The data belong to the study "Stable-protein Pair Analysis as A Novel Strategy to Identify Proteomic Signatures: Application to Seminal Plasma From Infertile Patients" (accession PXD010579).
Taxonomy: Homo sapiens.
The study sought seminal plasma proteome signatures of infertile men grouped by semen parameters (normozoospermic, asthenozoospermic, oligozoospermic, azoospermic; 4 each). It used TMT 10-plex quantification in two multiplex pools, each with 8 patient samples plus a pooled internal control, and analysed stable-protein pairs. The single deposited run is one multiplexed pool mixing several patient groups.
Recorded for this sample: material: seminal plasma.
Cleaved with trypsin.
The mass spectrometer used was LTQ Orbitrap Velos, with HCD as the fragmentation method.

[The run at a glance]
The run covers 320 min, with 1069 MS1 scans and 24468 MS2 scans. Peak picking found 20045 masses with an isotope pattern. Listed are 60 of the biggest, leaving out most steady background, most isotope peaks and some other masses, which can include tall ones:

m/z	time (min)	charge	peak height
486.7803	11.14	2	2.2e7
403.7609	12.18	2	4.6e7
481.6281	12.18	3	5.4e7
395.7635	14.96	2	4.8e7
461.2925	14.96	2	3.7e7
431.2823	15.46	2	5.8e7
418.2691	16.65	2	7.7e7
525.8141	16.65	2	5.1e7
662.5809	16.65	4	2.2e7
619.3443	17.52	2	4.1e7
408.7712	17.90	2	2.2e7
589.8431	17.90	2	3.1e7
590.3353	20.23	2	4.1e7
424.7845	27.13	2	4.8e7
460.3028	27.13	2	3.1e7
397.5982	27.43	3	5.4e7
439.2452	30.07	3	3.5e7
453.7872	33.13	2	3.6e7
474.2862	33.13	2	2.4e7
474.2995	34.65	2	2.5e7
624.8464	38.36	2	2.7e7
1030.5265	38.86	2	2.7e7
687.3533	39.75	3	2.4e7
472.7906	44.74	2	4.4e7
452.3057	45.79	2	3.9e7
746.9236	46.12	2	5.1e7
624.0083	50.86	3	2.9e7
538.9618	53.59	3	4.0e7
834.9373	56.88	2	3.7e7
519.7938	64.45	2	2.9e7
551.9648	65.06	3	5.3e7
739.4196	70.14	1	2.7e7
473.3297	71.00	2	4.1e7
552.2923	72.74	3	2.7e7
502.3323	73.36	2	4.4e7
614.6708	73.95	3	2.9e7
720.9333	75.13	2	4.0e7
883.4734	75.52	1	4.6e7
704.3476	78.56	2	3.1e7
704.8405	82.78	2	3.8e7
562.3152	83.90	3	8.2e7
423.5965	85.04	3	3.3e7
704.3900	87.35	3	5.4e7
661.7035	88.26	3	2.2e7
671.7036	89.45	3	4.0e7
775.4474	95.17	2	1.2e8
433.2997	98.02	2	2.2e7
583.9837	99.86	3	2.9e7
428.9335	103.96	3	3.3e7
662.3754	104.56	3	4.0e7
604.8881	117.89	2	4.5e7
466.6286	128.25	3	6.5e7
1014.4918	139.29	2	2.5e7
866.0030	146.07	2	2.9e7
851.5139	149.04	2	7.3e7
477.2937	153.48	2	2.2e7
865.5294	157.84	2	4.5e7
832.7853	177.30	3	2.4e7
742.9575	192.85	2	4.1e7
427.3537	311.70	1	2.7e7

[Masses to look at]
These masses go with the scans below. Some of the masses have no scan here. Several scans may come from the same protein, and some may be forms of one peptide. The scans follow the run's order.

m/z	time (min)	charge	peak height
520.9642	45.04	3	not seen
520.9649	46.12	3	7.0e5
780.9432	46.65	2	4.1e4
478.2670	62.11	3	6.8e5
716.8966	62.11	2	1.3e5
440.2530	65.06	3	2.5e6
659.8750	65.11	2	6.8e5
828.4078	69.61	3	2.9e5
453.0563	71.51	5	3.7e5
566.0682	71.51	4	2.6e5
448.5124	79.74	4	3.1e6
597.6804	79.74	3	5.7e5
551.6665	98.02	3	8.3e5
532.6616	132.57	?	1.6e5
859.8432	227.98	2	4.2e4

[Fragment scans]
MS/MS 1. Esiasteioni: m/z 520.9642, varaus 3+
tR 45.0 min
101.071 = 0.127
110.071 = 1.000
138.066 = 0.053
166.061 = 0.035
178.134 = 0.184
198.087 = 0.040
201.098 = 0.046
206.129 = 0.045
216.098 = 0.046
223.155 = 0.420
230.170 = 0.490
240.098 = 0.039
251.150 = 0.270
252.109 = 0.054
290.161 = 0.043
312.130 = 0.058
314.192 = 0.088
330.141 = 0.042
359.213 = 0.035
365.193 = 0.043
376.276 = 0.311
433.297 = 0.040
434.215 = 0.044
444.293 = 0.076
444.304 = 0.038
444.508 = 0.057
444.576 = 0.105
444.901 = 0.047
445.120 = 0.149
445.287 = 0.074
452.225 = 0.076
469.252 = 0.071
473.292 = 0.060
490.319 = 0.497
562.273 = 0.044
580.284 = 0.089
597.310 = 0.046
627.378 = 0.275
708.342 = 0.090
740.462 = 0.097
Peak assignments: 376.276 [y_1+ +K[TMT6plex]] | 490.319 [y_2+ +N] | 627.378 [y_3+ +H] | 314.192 [y_3++] | 740.462 [y_4+ +L] | 251.150 [b_2+ +HL] | 365.193 [b_4+ +GG] | 452.225 [b_5+ +S] | 580.284 [b_6+ +Q] | 708.342 [b_7+ +Q] | 473.292 [y_2-NH3+] | 290.161 [b_3-H2O+] | 434.215 [b_5-H2O+] | 562.273 [b_6-H2O+] | 223.155 [a_2+] | 198.087 [internal SQ-H2O] | 216.098 [internal SQ] | 252.109 [internal HN] | 330.141 [internal GGSQ] | 101.071 [imm. Q] | 110.071 [imm. H] | 230.170 [cleaved tag]
Best hit: HLGGSQQLLHNK[TMT6plex], probability 99%
Source protein: Semenogelin-1 (SEMG1, P04279)

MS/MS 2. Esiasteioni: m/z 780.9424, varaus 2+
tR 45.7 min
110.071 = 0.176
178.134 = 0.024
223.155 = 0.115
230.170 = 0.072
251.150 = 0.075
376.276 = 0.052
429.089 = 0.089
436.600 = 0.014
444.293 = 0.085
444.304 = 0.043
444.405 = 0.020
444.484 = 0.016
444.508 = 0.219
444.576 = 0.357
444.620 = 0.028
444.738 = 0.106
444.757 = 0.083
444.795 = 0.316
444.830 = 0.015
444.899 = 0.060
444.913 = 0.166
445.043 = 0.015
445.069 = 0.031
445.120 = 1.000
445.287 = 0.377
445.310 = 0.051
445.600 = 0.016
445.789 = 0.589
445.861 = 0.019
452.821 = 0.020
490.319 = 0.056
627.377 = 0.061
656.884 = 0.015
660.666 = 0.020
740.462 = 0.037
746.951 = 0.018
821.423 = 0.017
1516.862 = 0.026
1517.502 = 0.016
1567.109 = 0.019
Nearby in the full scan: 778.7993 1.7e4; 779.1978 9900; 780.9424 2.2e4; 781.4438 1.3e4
Same neutral mass as scan 1, in a different charge state. Recurring here: that scan's b_2+, y_1+, y_2+, y_3+ and y_4+.
Peak assignments: 376.276 [y_1+ +K[TMT6plex]] | 490.319 [y_2+ +N] | 627.377 [y_3+ +H] | 740.462 [y_4+ +L] | 251.150 [b_2+ +HL] | 821.423 [b_8+] | 223.155 [a_2+] | 110.071 [imm. H] | 230.170 [cleaved tag]
Best hit: HLGGSQQLLHNK[TMT6plex], probability 80%
Source protein: Semenogelin-1 (SEMG1, P04279), if the peptide is right

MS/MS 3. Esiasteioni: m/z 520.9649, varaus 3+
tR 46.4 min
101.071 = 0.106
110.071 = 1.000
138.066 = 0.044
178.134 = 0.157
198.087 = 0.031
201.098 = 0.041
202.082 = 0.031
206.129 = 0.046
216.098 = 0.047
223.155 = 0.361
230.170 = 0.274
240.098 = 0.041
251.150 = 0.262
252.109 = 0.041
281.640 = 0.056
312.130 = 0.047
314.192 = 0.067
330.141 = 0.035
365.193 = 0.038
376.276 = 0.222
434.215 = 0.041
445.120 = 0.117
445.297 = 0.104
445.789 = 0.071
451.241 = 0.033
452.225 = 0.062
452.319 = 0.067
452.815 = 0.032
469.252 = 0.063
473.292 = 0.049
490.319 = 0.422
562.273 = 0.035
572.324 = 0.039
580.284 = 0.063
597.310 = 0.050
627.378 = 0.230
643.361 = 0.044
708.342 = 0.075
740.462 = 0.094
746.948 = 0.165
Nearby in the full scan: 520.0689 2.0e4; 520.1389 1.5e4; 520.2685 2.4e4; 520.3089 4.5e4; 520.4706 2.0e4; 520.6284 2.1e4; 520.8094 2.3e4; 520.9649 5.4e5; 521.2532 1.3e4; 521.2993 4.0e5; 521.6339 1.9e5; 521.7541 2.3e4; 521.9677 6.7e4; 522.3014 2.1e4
Same precursor as scan 1. The peaks in common include scan 1's b_5+, b_6+, b_7+, y_1+, y_2+, y_3+, y_3++ and y_4+.
Peak assignments: 376.276 [y_1+ +K[TMT6plex]] | 490.319 [y_2+ +N] | 627.378 [y_3+ +H] | 314.192 [y_3++] | 740.462 [y_4+ +L] | 251.150 [b_2+ +HL] | 365.193 [b_4+ +GG] | 452.225 [b_5+ +S] | 580.284 [b_6+ +Q] | 708.342 [b_7+ +Q] | 473.292 [y_2-NH3+] | 434.215 [b_5-H2O+] | 562.273 [b_6-H2O+] | 281.640 [b_6-H2O++] | 223.155 [a_2+] | 198.087 [internal SQ-H2O] | 202.082 [internal GGS] | 216.098 [internal SQ] | 252.109 [internal HN] | 330.141 [internal GGSQ] | 101.071 [imm. Q] | 110.071 [imm. H] | 230.170 [cleaved tag]
Best hit: HLGGSQQLLHNK[TMT6plex], probability 99%
Source protein: Semenogelin-1 (SEMG1, P04279)

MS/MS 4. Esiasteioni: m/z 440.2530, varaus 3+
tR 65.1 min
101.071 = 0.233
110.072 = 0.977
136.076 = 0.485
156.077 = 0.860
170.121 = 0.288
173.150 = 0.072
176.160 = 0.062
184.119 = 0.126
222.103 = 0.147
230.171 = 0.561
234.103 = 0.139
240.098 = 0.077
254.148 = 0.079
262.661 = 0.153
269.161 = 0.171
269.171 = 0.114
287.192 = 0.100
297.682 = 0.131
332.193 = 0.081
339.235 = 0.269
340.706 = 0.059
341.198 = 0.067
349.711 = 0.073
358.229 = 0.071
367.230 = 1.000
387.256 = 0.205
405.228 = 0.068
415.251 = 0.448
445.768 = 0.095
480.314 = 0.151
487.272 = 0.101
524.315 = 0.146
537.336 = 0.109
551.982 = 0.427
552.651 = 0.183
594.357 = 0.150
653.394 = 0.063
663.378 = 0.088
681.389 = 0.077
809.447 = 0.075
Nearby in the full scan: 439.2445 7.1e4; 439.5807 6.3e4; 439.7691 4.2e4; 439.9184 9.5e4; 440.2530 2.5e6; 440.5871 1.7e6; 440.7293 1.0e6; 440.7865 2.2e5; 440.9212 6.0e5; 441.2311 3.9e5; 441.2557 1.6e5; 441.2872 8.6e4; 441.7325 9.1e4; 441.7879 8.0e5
Peak assignments: 156.077 [y_1+ +H] | 269.161 [y_2+ +L] | 367.230 [b_1+ +[TMT6plex]-H] | 184.119 [b_1++] | 480.314 [b_2+ +L] | 537.336 [b_3+ +G] | 269.171 [b_3++] | 594.357 [b_4+ +G] | 297.682 [b_4++] | 681.389 [b_5+ +S] | 341.198 [b_5++] | 809.447 [b_6+ +Q] | 405.228 [b_6++] | 663.378 [b_5-H2O+] | 332.193 [b_5-H2O++] | 339.235 [a_1+] | 653.394 [a_5+] | 101.071 [imm. Q] | 110.072 [imm. H] | 230.171 [cleaved tag]
Best hit: [TMT6plex]-HLGGSQQLLH, probability 99%
Source protein: Semenogelin-1 (SEMG1, P04279)

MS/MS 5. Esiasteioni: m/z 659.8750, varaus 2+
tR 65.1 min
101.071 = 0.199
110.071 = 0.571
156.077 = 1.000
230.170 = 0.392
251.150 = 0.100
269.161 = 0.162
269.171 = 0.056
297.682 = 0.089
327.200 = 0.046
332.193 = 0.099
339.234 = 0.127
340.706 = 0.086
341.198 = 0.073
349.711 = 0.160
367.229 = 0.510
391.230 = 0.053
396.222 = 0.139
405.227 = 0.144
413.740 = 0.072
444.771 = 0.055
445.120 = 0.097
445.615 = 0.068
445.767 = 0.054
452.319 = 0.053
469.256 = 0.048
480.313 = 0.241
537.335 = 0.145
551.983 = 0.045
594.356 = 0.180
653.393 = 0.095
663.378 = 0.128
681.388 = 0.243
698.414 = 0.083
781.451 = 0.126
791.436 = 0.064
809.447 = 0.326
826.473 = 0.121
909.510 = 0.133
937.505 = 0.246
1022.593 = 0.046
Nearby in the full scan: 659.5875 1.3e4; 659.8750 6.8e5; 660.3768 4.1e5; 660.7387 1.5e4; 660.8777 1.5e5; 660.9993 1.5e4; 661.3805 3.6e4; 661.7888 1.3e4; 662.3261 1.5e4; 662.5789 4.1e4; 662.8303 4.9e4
The same neutral mass as scan 4, in a different charge state and at about the same time. The peaks in common include scan 4's b_3+, b_4+, b_5+, b_5++, b_6+, b_6++, y_1+ and y_2+.
Peak assignments: 156.077 [y_1+ +H] | 269.161 [y_2+ +L] | 367.229 [b_1+ +[TMT6plex]-H] | 480.313 [b_2+ +L] | 537.335 [b_3+ +G] | 594.356 [b_4+ +G] | 681.388 [b_5+ +S] | 341.198 [b_5++] | 809.447 [b_6+ +Q] | 405.227 [b_6++] | 937.505 [b_7+ +Q] | 469.256 [b_7++] | 251.150 [y_2-H2O+] | 663.378 [b_5-H2O+] | 332.193 [b_5-H2O++] | 791.436 [b_6-H2O+] | 396.222 [b_6-H2O++] | 339.234 [a_1+] | 452.319 [a_2+] | 653.393 [a_5+] | 781.451 [a_6+] | 909.510 [a_7+] | 101.071 [imm. Q] | 110.071 [imm. H] | 230.170 [cleaved tag]
Best hit: [TMT6plex]-HLGGSQQLLH, probability 99%
Source protein: Semenogelin-1 (SEMG1, P04279)

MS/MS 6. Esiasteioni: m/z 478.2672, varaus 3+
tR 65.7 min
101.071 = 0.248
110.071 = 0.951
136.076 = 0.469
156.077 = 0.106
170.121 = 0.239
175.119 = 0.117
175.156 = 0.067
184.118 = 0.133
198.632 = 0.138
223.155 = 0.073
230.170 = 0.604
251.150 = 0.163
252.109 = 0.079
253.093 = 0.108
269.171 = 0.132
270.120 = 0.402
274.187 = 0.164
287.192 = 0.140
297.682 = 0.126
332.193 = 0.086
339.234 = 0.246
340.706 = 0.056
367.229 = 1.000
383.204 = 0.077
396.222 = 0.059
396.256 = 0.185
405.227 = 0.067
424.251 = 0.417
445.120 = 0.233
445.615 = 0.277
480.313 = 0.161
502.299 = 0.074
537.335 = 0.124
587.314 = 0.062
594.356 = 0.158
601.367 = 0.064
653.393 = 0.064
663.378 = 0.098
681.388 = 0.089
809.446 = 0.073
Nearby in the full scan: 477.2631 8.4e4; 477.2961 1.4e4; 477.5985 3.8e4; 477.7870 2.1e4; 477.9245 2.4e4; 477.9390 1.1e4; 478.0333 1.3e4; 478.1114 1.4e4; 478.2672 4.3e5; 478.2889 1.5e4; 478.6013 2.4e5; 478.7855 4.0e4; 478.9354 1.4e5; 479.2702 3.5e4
Compared with scan 4, this peptide measures about 114.04 Da heavier. Shared peaks include that scan's b_2+, b_3+, b_3++, b_4+, b_4++, b_5+, b_6+ and b_6++. Moved by the same mass: scan 4's y_1+ to 270.120 (y_2+ here), y_2+ to 383.204 (y_3+ here).
Peak assignments: 270.120 [y_2+ +HN] | 383.204 [y_3+ +L] | 367.229 [b_1+ +[TMT6plex]-H] | 184.118 [b_1++] | 480.313 [b_2+ +L] | 537.335 [b_3+ +G] | 269.171 [b_3++] | 594.356 [b_4+ +G] | 297.682 [b_4++] | 681.388 [b_5+ +S] | 809.446 [b_6+ +Q] | 405.227 [b_6++] | 252.109 [y_2-H2O+] | 253.093 [y_2-NH3+] | 663.378 [b_5-H2O+] | 332.193 [b_5-H2O++] | 396.222 [b_6-H2O++] | 339.234 [a_1+] | 653.393 [a_5+] | 223.155 [internal LH-CO] | 251.150 [internal LH] | 101.071 [imm. Q] | 110.071 [imm. H] | 230.170 [cleaved tag]
Best hit: [TMT6plex]-HLGGSQQLLHN, probability 99%
Source protein: Semenogelin-1 (SEMG1, P04279)

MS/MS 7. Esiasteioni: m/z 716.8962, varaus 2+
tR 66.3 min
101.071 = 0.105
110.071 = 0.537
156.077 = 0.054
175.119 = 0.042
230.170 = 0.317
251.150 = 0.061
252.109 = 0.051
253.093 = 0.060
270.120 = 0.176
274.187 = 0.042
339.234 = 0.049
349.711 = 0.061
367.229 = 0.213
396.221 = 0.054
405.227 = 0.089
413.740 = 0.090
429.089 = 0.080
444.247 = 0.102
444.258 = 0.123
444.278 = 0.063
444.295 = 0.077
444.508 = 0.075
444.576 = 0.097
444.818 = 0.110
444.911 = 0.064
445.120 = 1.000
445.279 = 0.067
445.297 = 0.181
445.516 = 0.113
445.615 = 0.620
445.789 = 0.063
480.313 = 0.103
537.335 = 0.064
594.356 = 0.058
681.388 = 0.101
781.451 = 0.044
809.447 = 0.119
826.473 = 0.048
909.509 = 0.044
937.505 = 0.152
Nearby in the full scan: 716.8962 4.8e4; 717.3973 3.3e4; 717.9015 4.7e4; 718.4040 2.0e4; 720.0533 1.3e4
The same neutral mass as scan 6, in a different charge state. The peaks in common include that scan's b_1+, b_2+, b_3+, b_4+, b_5+, b_6+, b_6++ and y_2+.
Peak assignments: 270.120 [y_2+ +HN] | 367.229 [b_1+ +[TMT6plex]-H] | 480.313 [b_2+ +L] | 537.335 [b_3+ +G] | 594.356 [b_4+ +G] | 681.388 [b_5+ +S] | 809.447 [b_6+ +Q] | 405.227 [b_6++] | 937.505 [b_7+ +Q] | 252.109 [y_2-H2O+] | 253.093 [y_2-NH3+] | 396.221 [b_6-H2O++] | 339.234 [a_1+] | 781.451 [a_6+] | 909.509 [a_7+] | 101.071 [imm. Q] | 110.071 [imm. H] | 230.170 [cleaved tag]
Best hit: [TMT6plex]-HLGGSQQLLHN, probability 99%
Source protein: Semenogelin-1 (SEMG1, P04279)

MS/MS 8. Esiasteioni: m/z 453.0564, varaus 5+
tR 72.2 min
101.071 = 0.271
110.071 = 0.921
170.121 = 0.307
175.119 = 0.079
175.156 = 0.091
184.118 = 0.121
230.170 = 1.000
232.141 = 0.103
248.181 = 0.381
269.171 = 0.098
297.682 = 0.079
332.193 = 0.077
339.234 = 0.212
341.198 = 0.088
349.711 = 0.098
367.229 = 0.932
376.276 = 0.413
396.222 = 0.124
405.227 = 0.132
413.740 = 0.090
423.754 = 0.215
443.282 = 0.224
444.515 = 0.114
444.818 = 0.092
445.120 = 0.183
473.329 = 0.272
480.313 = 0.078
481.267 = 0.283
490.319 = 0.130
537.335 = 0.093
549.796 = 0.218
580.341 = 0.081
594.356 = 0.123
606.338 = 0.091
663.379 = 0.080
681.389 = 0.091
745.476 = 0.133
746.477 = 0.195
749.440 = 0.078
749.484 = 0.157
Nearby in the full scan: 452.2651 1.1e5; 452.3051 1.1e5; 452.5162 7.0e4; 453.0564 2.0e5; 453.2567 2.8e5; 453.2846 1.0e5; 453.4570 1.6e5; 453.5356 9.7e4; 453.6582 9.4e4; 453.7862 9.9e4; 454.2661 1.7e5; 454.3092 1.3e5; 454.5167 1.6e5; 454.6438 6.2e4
Compared with scan 6, this peptide measures about 828.47 Da heavier. The peaks in common include that scan's b_1++, b_2+, b_3+, b_3++, b_4+, b_4++, b_5+ and b_6++.
Peak assignments: 175.119 [y_1+ +R] | 232.141 [y_2+ +G] | 423.754 [y_5++ +K[TMT6plex]QE] | 481.267 [y_6++ +N[Deamidated]] | 549.796 [y_7++ +H] | 606.338 [y_8++ +L] | 367.229 [b_1+ +[TMT6plex]-H] | 184.118 [b_1++] | 480.313 [b_2+ +L] | 537.335 [b_3+ +G] | 269.171 [b_3++] | 594.356 [b_4+ +G] | 297.682 [b_4++] | 681.389 [b_5+ +S] | 341.198 [b_5++] | 405.227 [b_6++ +Q] | 663.379 [b_5-H2O+] | 332.193 [b_5-H2O++] | 396.222 [b_6-H2O++] | 339.234 [a_1+] | 101.071 [imm. Q] | 110.071 [imm. H] | 230.170 [cleaved tag]
Best hit: [TMT6plex]-HLGGSQQLLHN[Deamidated]K[TMT6plex]QEGR, probability 95%
Source protein: Semenogelin-1 (SEMG1, P04279)

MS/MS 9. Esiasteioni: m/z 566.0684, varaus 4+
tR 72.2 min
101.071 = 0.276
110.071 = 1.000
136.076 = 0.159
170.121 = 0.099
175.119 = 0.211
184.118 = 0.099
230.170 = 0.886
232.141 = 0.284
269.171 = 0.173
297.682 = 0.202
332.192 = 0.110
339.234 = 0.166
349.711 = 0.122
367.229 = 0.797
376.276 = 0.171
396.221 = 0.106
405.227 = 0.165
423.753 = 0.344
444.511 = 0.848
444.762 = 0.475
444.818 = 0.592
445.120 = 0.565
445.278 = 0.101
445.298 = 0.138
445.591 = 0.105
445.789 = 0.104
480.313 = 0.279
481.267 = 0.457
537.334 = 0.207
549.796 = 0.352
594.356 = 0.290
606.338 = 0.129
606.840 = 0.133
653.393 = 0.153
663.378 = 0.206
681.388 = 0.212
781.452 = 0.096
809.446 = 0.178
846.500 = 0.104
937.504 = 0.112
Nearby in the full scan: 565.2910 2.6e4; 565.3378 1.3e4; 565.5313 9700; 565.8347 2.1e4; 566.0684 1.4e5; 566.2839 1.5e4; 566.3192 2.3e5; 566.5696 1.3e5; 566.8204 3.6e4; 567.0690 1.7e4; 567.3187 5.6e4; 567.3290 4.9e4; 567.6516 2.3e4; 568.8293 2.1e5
Same neutral mass as scan 8, at another charge and at about the same time. Recurring here: that scan's b_5+, b_6++, y_1+, y_2+, y_5++, y_6++, y_7++ and y_8++.
Peak assignments: 175.119 [y_1+ +R] | 232.141 [y_2+ +G] | 846.500 [y_5+ +K[TMT6plex]QE] | 423.753 [y_5++] | 481.267 [y_6++ +N[Deamidated]] | 549.796 [y_7++ +H] | 606.338 [y_8++ +L] | 367.229 [b_1+ +[TMT6plex]-H] | 184.118 [b_1++] | 480.313 [b_2+ +L] | 537.334 [b_3+ +G] | 269.171 [b_3++] | 594.356 [b_4+ +G] | 297.682 [b_4++] | 681.388 [b_5+ +S] | 809.446 [b_6+ +Q] | 405.227 [b_6++] | 937.504 [b_7+ +Q] | 663.378 [b_5-H2O+] | 332.192 [b_5-H2O++] | 396.221 [b_6-H2O++] | 339.234 [a_1+] | 653.393 [a_5+] | 781.452 [a_6+] | 101.071 [imm. Q] | 110.071 [imm. H] | 230.170 [cleaved tag] | 606.840 [y_8++ 13C]
Best hit: [TMT6plex]-HLGGSQQLLHN[Deamidated]K[TMT6plex]QEGR, probability 99%
Source protein: Semenogelin-1 (SEMG1, P04279)

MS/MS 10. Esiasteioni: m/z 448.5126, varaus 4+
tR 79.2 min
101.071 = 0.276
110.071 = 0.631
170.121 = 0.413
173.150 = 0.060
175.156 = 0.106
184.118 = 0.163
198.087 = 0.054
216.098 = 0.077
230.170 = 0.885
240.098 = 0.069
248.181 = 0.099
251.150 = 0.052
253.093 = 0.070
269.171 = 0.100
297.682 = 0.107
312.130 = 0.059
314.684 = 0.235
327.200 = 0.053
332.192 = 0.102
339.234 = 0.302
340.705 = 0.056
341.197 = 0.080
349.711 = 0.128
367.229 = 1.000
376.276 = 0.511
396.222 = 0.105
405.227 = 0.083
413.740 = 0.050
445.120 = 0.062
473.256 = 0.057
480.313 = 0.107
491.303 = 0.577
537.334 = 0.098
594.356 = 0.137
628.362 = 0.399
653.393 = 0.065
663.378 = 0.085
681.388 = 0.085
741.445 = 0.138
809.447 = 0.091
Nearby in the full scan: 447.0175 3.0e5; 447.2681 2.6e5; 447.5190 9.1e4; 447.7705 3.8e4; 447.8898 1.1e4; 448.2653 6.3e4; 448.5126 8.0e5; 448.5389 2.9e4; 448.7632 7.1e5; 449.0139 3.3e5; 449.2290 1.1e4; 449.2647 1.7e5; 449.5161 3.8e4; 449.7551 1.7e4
Relative to scan 9, this peptide measures about 470.22 Da lighter. Shared peaks include that scan's b_2+, b_3+, b_3++, b_4+, b_4++, b_5+, b_6+ and b_6++. Moved by the same mass, divided by the ion's charge: scan 9's y_5+ to 376.276 (y_1+ here), y_7++ to 314.684 (y_3++ here).
Peak assignments: 376.276 [y_1+ +K[TMT6plex]] | 491.303 [y_2+ +N[Deamidated]] | 628.362 [y_3+ +H] | 314.684 [y_3++] | 741.445 [y_4+ +L] | 367.229 [b_1+ +[TMT6plex]-H] | 184.118 [b_1++] | 480.313 [b_2+ +L] | 537.334 [b_3+ +G] | 269.171 [b_3++] | 594.356 [b_4+ +G] | 297.682 [b_4++] | 681.388 [b_5+ +S] | 341.197 [b_5++] | 809.447 [b_6+ +Q] | 405.227 [b_6++] | 663.378 [b_5-H2O+] | 332.192 [b_5-H2O++] | 396.222 [b_6-H2O++] | 339.234 [a_1+] | 653.393 [a_5+] | 198.087 [internal SQ-H2O] | 216.098 [internal SQ] | 251.150 [internal LH] | 253.093 [internal HN[Deamidated]] | 101.071 [imm. Q] | 110.071 [imm. H] | 230.170 [cleaved tag]
Best hit: [TMT6plex]-HLGGSQQLLHN[Deamidated]K[TMT6plex], probability 99%
Source protein: Semenogelin-1 (SEMG1, P04279)

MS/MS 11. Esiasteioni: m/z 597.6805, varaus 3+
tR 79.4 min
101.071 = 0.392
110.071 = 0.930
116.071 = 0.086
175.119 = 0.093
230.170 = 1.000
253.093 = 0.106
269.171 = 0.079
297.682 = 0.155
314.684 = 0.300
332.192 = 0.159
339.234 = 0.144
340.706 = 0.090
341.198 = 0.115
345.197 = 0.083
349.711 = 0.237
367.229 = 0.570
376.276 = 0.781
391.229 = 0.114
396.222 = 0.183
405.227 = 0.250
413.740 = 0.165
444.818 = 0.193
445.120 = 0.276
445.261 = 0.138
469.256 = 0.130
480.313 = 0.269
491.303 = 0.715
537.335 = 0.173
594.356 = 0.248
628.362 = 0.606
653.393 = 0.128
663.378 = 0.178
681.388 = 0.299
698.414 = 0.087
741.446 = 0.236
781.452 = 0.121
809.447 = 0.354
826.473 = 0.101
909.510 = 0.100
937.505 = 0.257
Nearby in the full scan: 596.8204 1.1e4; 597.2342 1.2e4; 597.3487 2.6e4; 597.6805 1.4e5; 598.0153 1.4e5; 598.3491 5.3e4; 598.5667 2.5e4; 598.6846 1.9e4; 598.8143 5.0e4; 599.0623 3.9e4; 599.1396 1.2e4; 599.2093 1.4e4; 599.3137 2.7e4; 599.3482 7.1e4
The same neutral mass as scan 10, at another charge and at about the same time. The peaks in common include that scan's b_5++, b_6+, b_6++, y_1+, y_2+, y_3+, y_3++ and y_4+.
Peak assignments: 376.276 [y_1+ +K[TMT6plex]] | 491.303 [y_2+ +N[Deamidated]] | 628.362 [y_3+ +H] | 314.684 [y_3++] | 741.446 [y_4+ +L] | 367.229 [b_1+ +[TMT6plex]-H] | 480.313 [b_2+ +L] | 537.335 [b_3+ +G] | 269.171 [b_3++] | 594.356 [b_4+ +G] | 297.682 [b_4++] | 681.388 [b_5+ +S] | 341.198 [b_5++] | 809.447 [b_6+ +Q] | 405.227 [b_6++] | 937.505 [b_7+ +Q] | 469.256 [b_7++] | 663.378 [b_5-H2O+] | 332.192 [b_5-H2O++] | 396.222 [b_6-H2O++] | 339.234 [a_1+] | 653.393 [a_5+] | 781.452 [a_6+] | 909.510 [a_7+] | 253.093 [internal HN[Deamidated]] | 101.071 [imm. Q] | 110.071 [imm. H] | 230.170 [cleaved tag]
Best hit: [TMT6plex]-HLGGSQQLLHN[Deamidated]K[TMT6plex], probability 99%
Source protein: Semenogelin-1 (SEMG1, P04279)

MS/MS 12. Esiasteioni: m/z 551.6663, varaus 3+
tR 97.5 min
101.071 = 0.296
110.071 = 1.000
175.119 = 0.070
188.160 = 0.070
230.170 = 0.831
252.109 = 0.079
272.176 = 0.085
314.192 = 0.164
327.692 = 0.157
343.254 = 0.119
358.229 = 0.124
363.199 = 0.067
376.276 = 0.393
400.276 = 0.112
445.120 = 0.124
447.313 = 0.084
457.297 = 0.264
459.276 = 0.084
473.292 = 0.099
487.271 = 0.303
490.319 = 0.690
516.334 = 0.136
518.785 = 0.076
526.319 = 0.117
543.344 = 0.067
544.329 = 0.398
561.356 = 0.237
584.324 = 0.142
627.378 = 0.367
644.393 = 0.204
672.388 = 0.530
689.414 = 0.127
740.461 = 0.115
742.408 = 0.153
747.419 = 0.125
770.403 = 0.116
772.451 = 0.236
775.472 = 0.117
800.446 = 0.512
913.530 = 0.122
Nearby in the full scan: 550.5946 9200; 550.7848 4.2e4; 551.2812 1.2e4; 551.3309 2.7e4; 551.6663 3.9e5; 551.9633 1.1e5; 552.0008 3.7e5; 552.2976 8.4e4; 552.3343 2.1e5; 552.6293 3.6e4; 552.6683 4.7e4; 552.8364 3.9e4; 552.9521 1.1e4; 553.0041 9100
Compared with scan 3, the neutral mass is about 92.10 Da heavier. Shared peaks include scan 3's y_1+, y_2+, y_3+, y_3++ and y_4+. Moved by the same mass: that scan's b_2+ to 343.254 (b_1+ here), b_4+ to 457.297 (b_3+ here), b_5+ to 544.329 (b_4+ here), b_6+ to 672.388 (b_5+ here), b_7+ to 800.446 (b_6+ here).
Peak assignments: 376.276 [y_1+ +K[TMT6plex]] | 490.319 [y_2+ +N] | 627.378 [y_3+ +H] | 314.192 [y_3++] | 740.461 [y_4+ +L] | 343.254 [b_1+ +[TMT6plex]-L] | 400.276 [b_2+ +G] | 457.297 [b_3+ +G] | 544.329 [b_4+ +S] | 672.388 [b_5+ +Q] | 800.446 [b_6+ +Q] | 913.530 [b_7+ +L] | 473.292 [y_2-NH3+] | 526.319 [b_4-H2O+] | 516.334 [a_4+] | 644.393 [a_5+] | 772.451 [a_6+] | 252.109 [internal HN] | 101.071 [imm. Q] | 110.071 [imm. H] | 230.170 [cleaved tag]
Best hit: [TMT6plex]-LGGSQQLLHNK[TMT6plex], probability 99%
Source protein: Semenogelin-1 (SEMG1, P04279)

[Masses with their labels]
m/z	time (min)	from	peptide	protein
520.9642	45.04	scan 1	HLGGSQQLLHNK[TMT6plex]	SEMG1
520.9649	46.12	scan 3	HLGGSQQLLHNK[TMT6plex]	SEMG1
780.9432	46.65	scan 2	HLGGSQQLLHNK[TMT6plex] (uncertain)	SEMG1, if the peptide is right
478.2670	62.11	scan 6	[TMT6plex]-HLGGSQQLLHN	SEMG1
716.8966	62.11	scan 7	[TMT6plex]-HLGGSQQLLHN	SEMG1
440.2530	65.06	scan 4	[TMT6plex]-HLGGSQQLLH	SEMG1
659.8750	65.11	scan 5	[TMT6plex]-HLGGSQQLLH	SEMG1
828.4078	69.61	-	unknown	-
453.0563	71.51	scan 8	[TMT6plex]-HLGGSQQLLHN[Deamidated]K[TMT6plex]QEGR	SEMG1
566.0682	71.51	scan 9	[TMT6plex]-HLGGSQQLLHN[Deamidated]K[TMT6plex]QEGR	SEMG1
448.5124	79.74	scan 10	[TMT6plex]-HLGGSQQLLHN[Deamidated]K[TMT6plex]	SEMG1
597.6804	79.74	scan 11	[TMT6plex]-HLGGSQQLLHN[Deamidated]K[TMT6plex]	SEMG1
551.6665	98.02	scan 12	[TMT6plex]-LGGSQQLLHNK[TMT6plex]	SEMG1
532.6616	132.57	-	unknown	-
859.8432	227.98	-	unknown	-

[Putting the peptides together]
- Scans 1, 3, 4, 5, 6, 7, 8, 9, 10, 11 and 12: 5 peptides of Semenogelin-1 (SEMG1, P04279). These scans cover residues 99-114 of its 462 residues. Scan 2 may belong here too.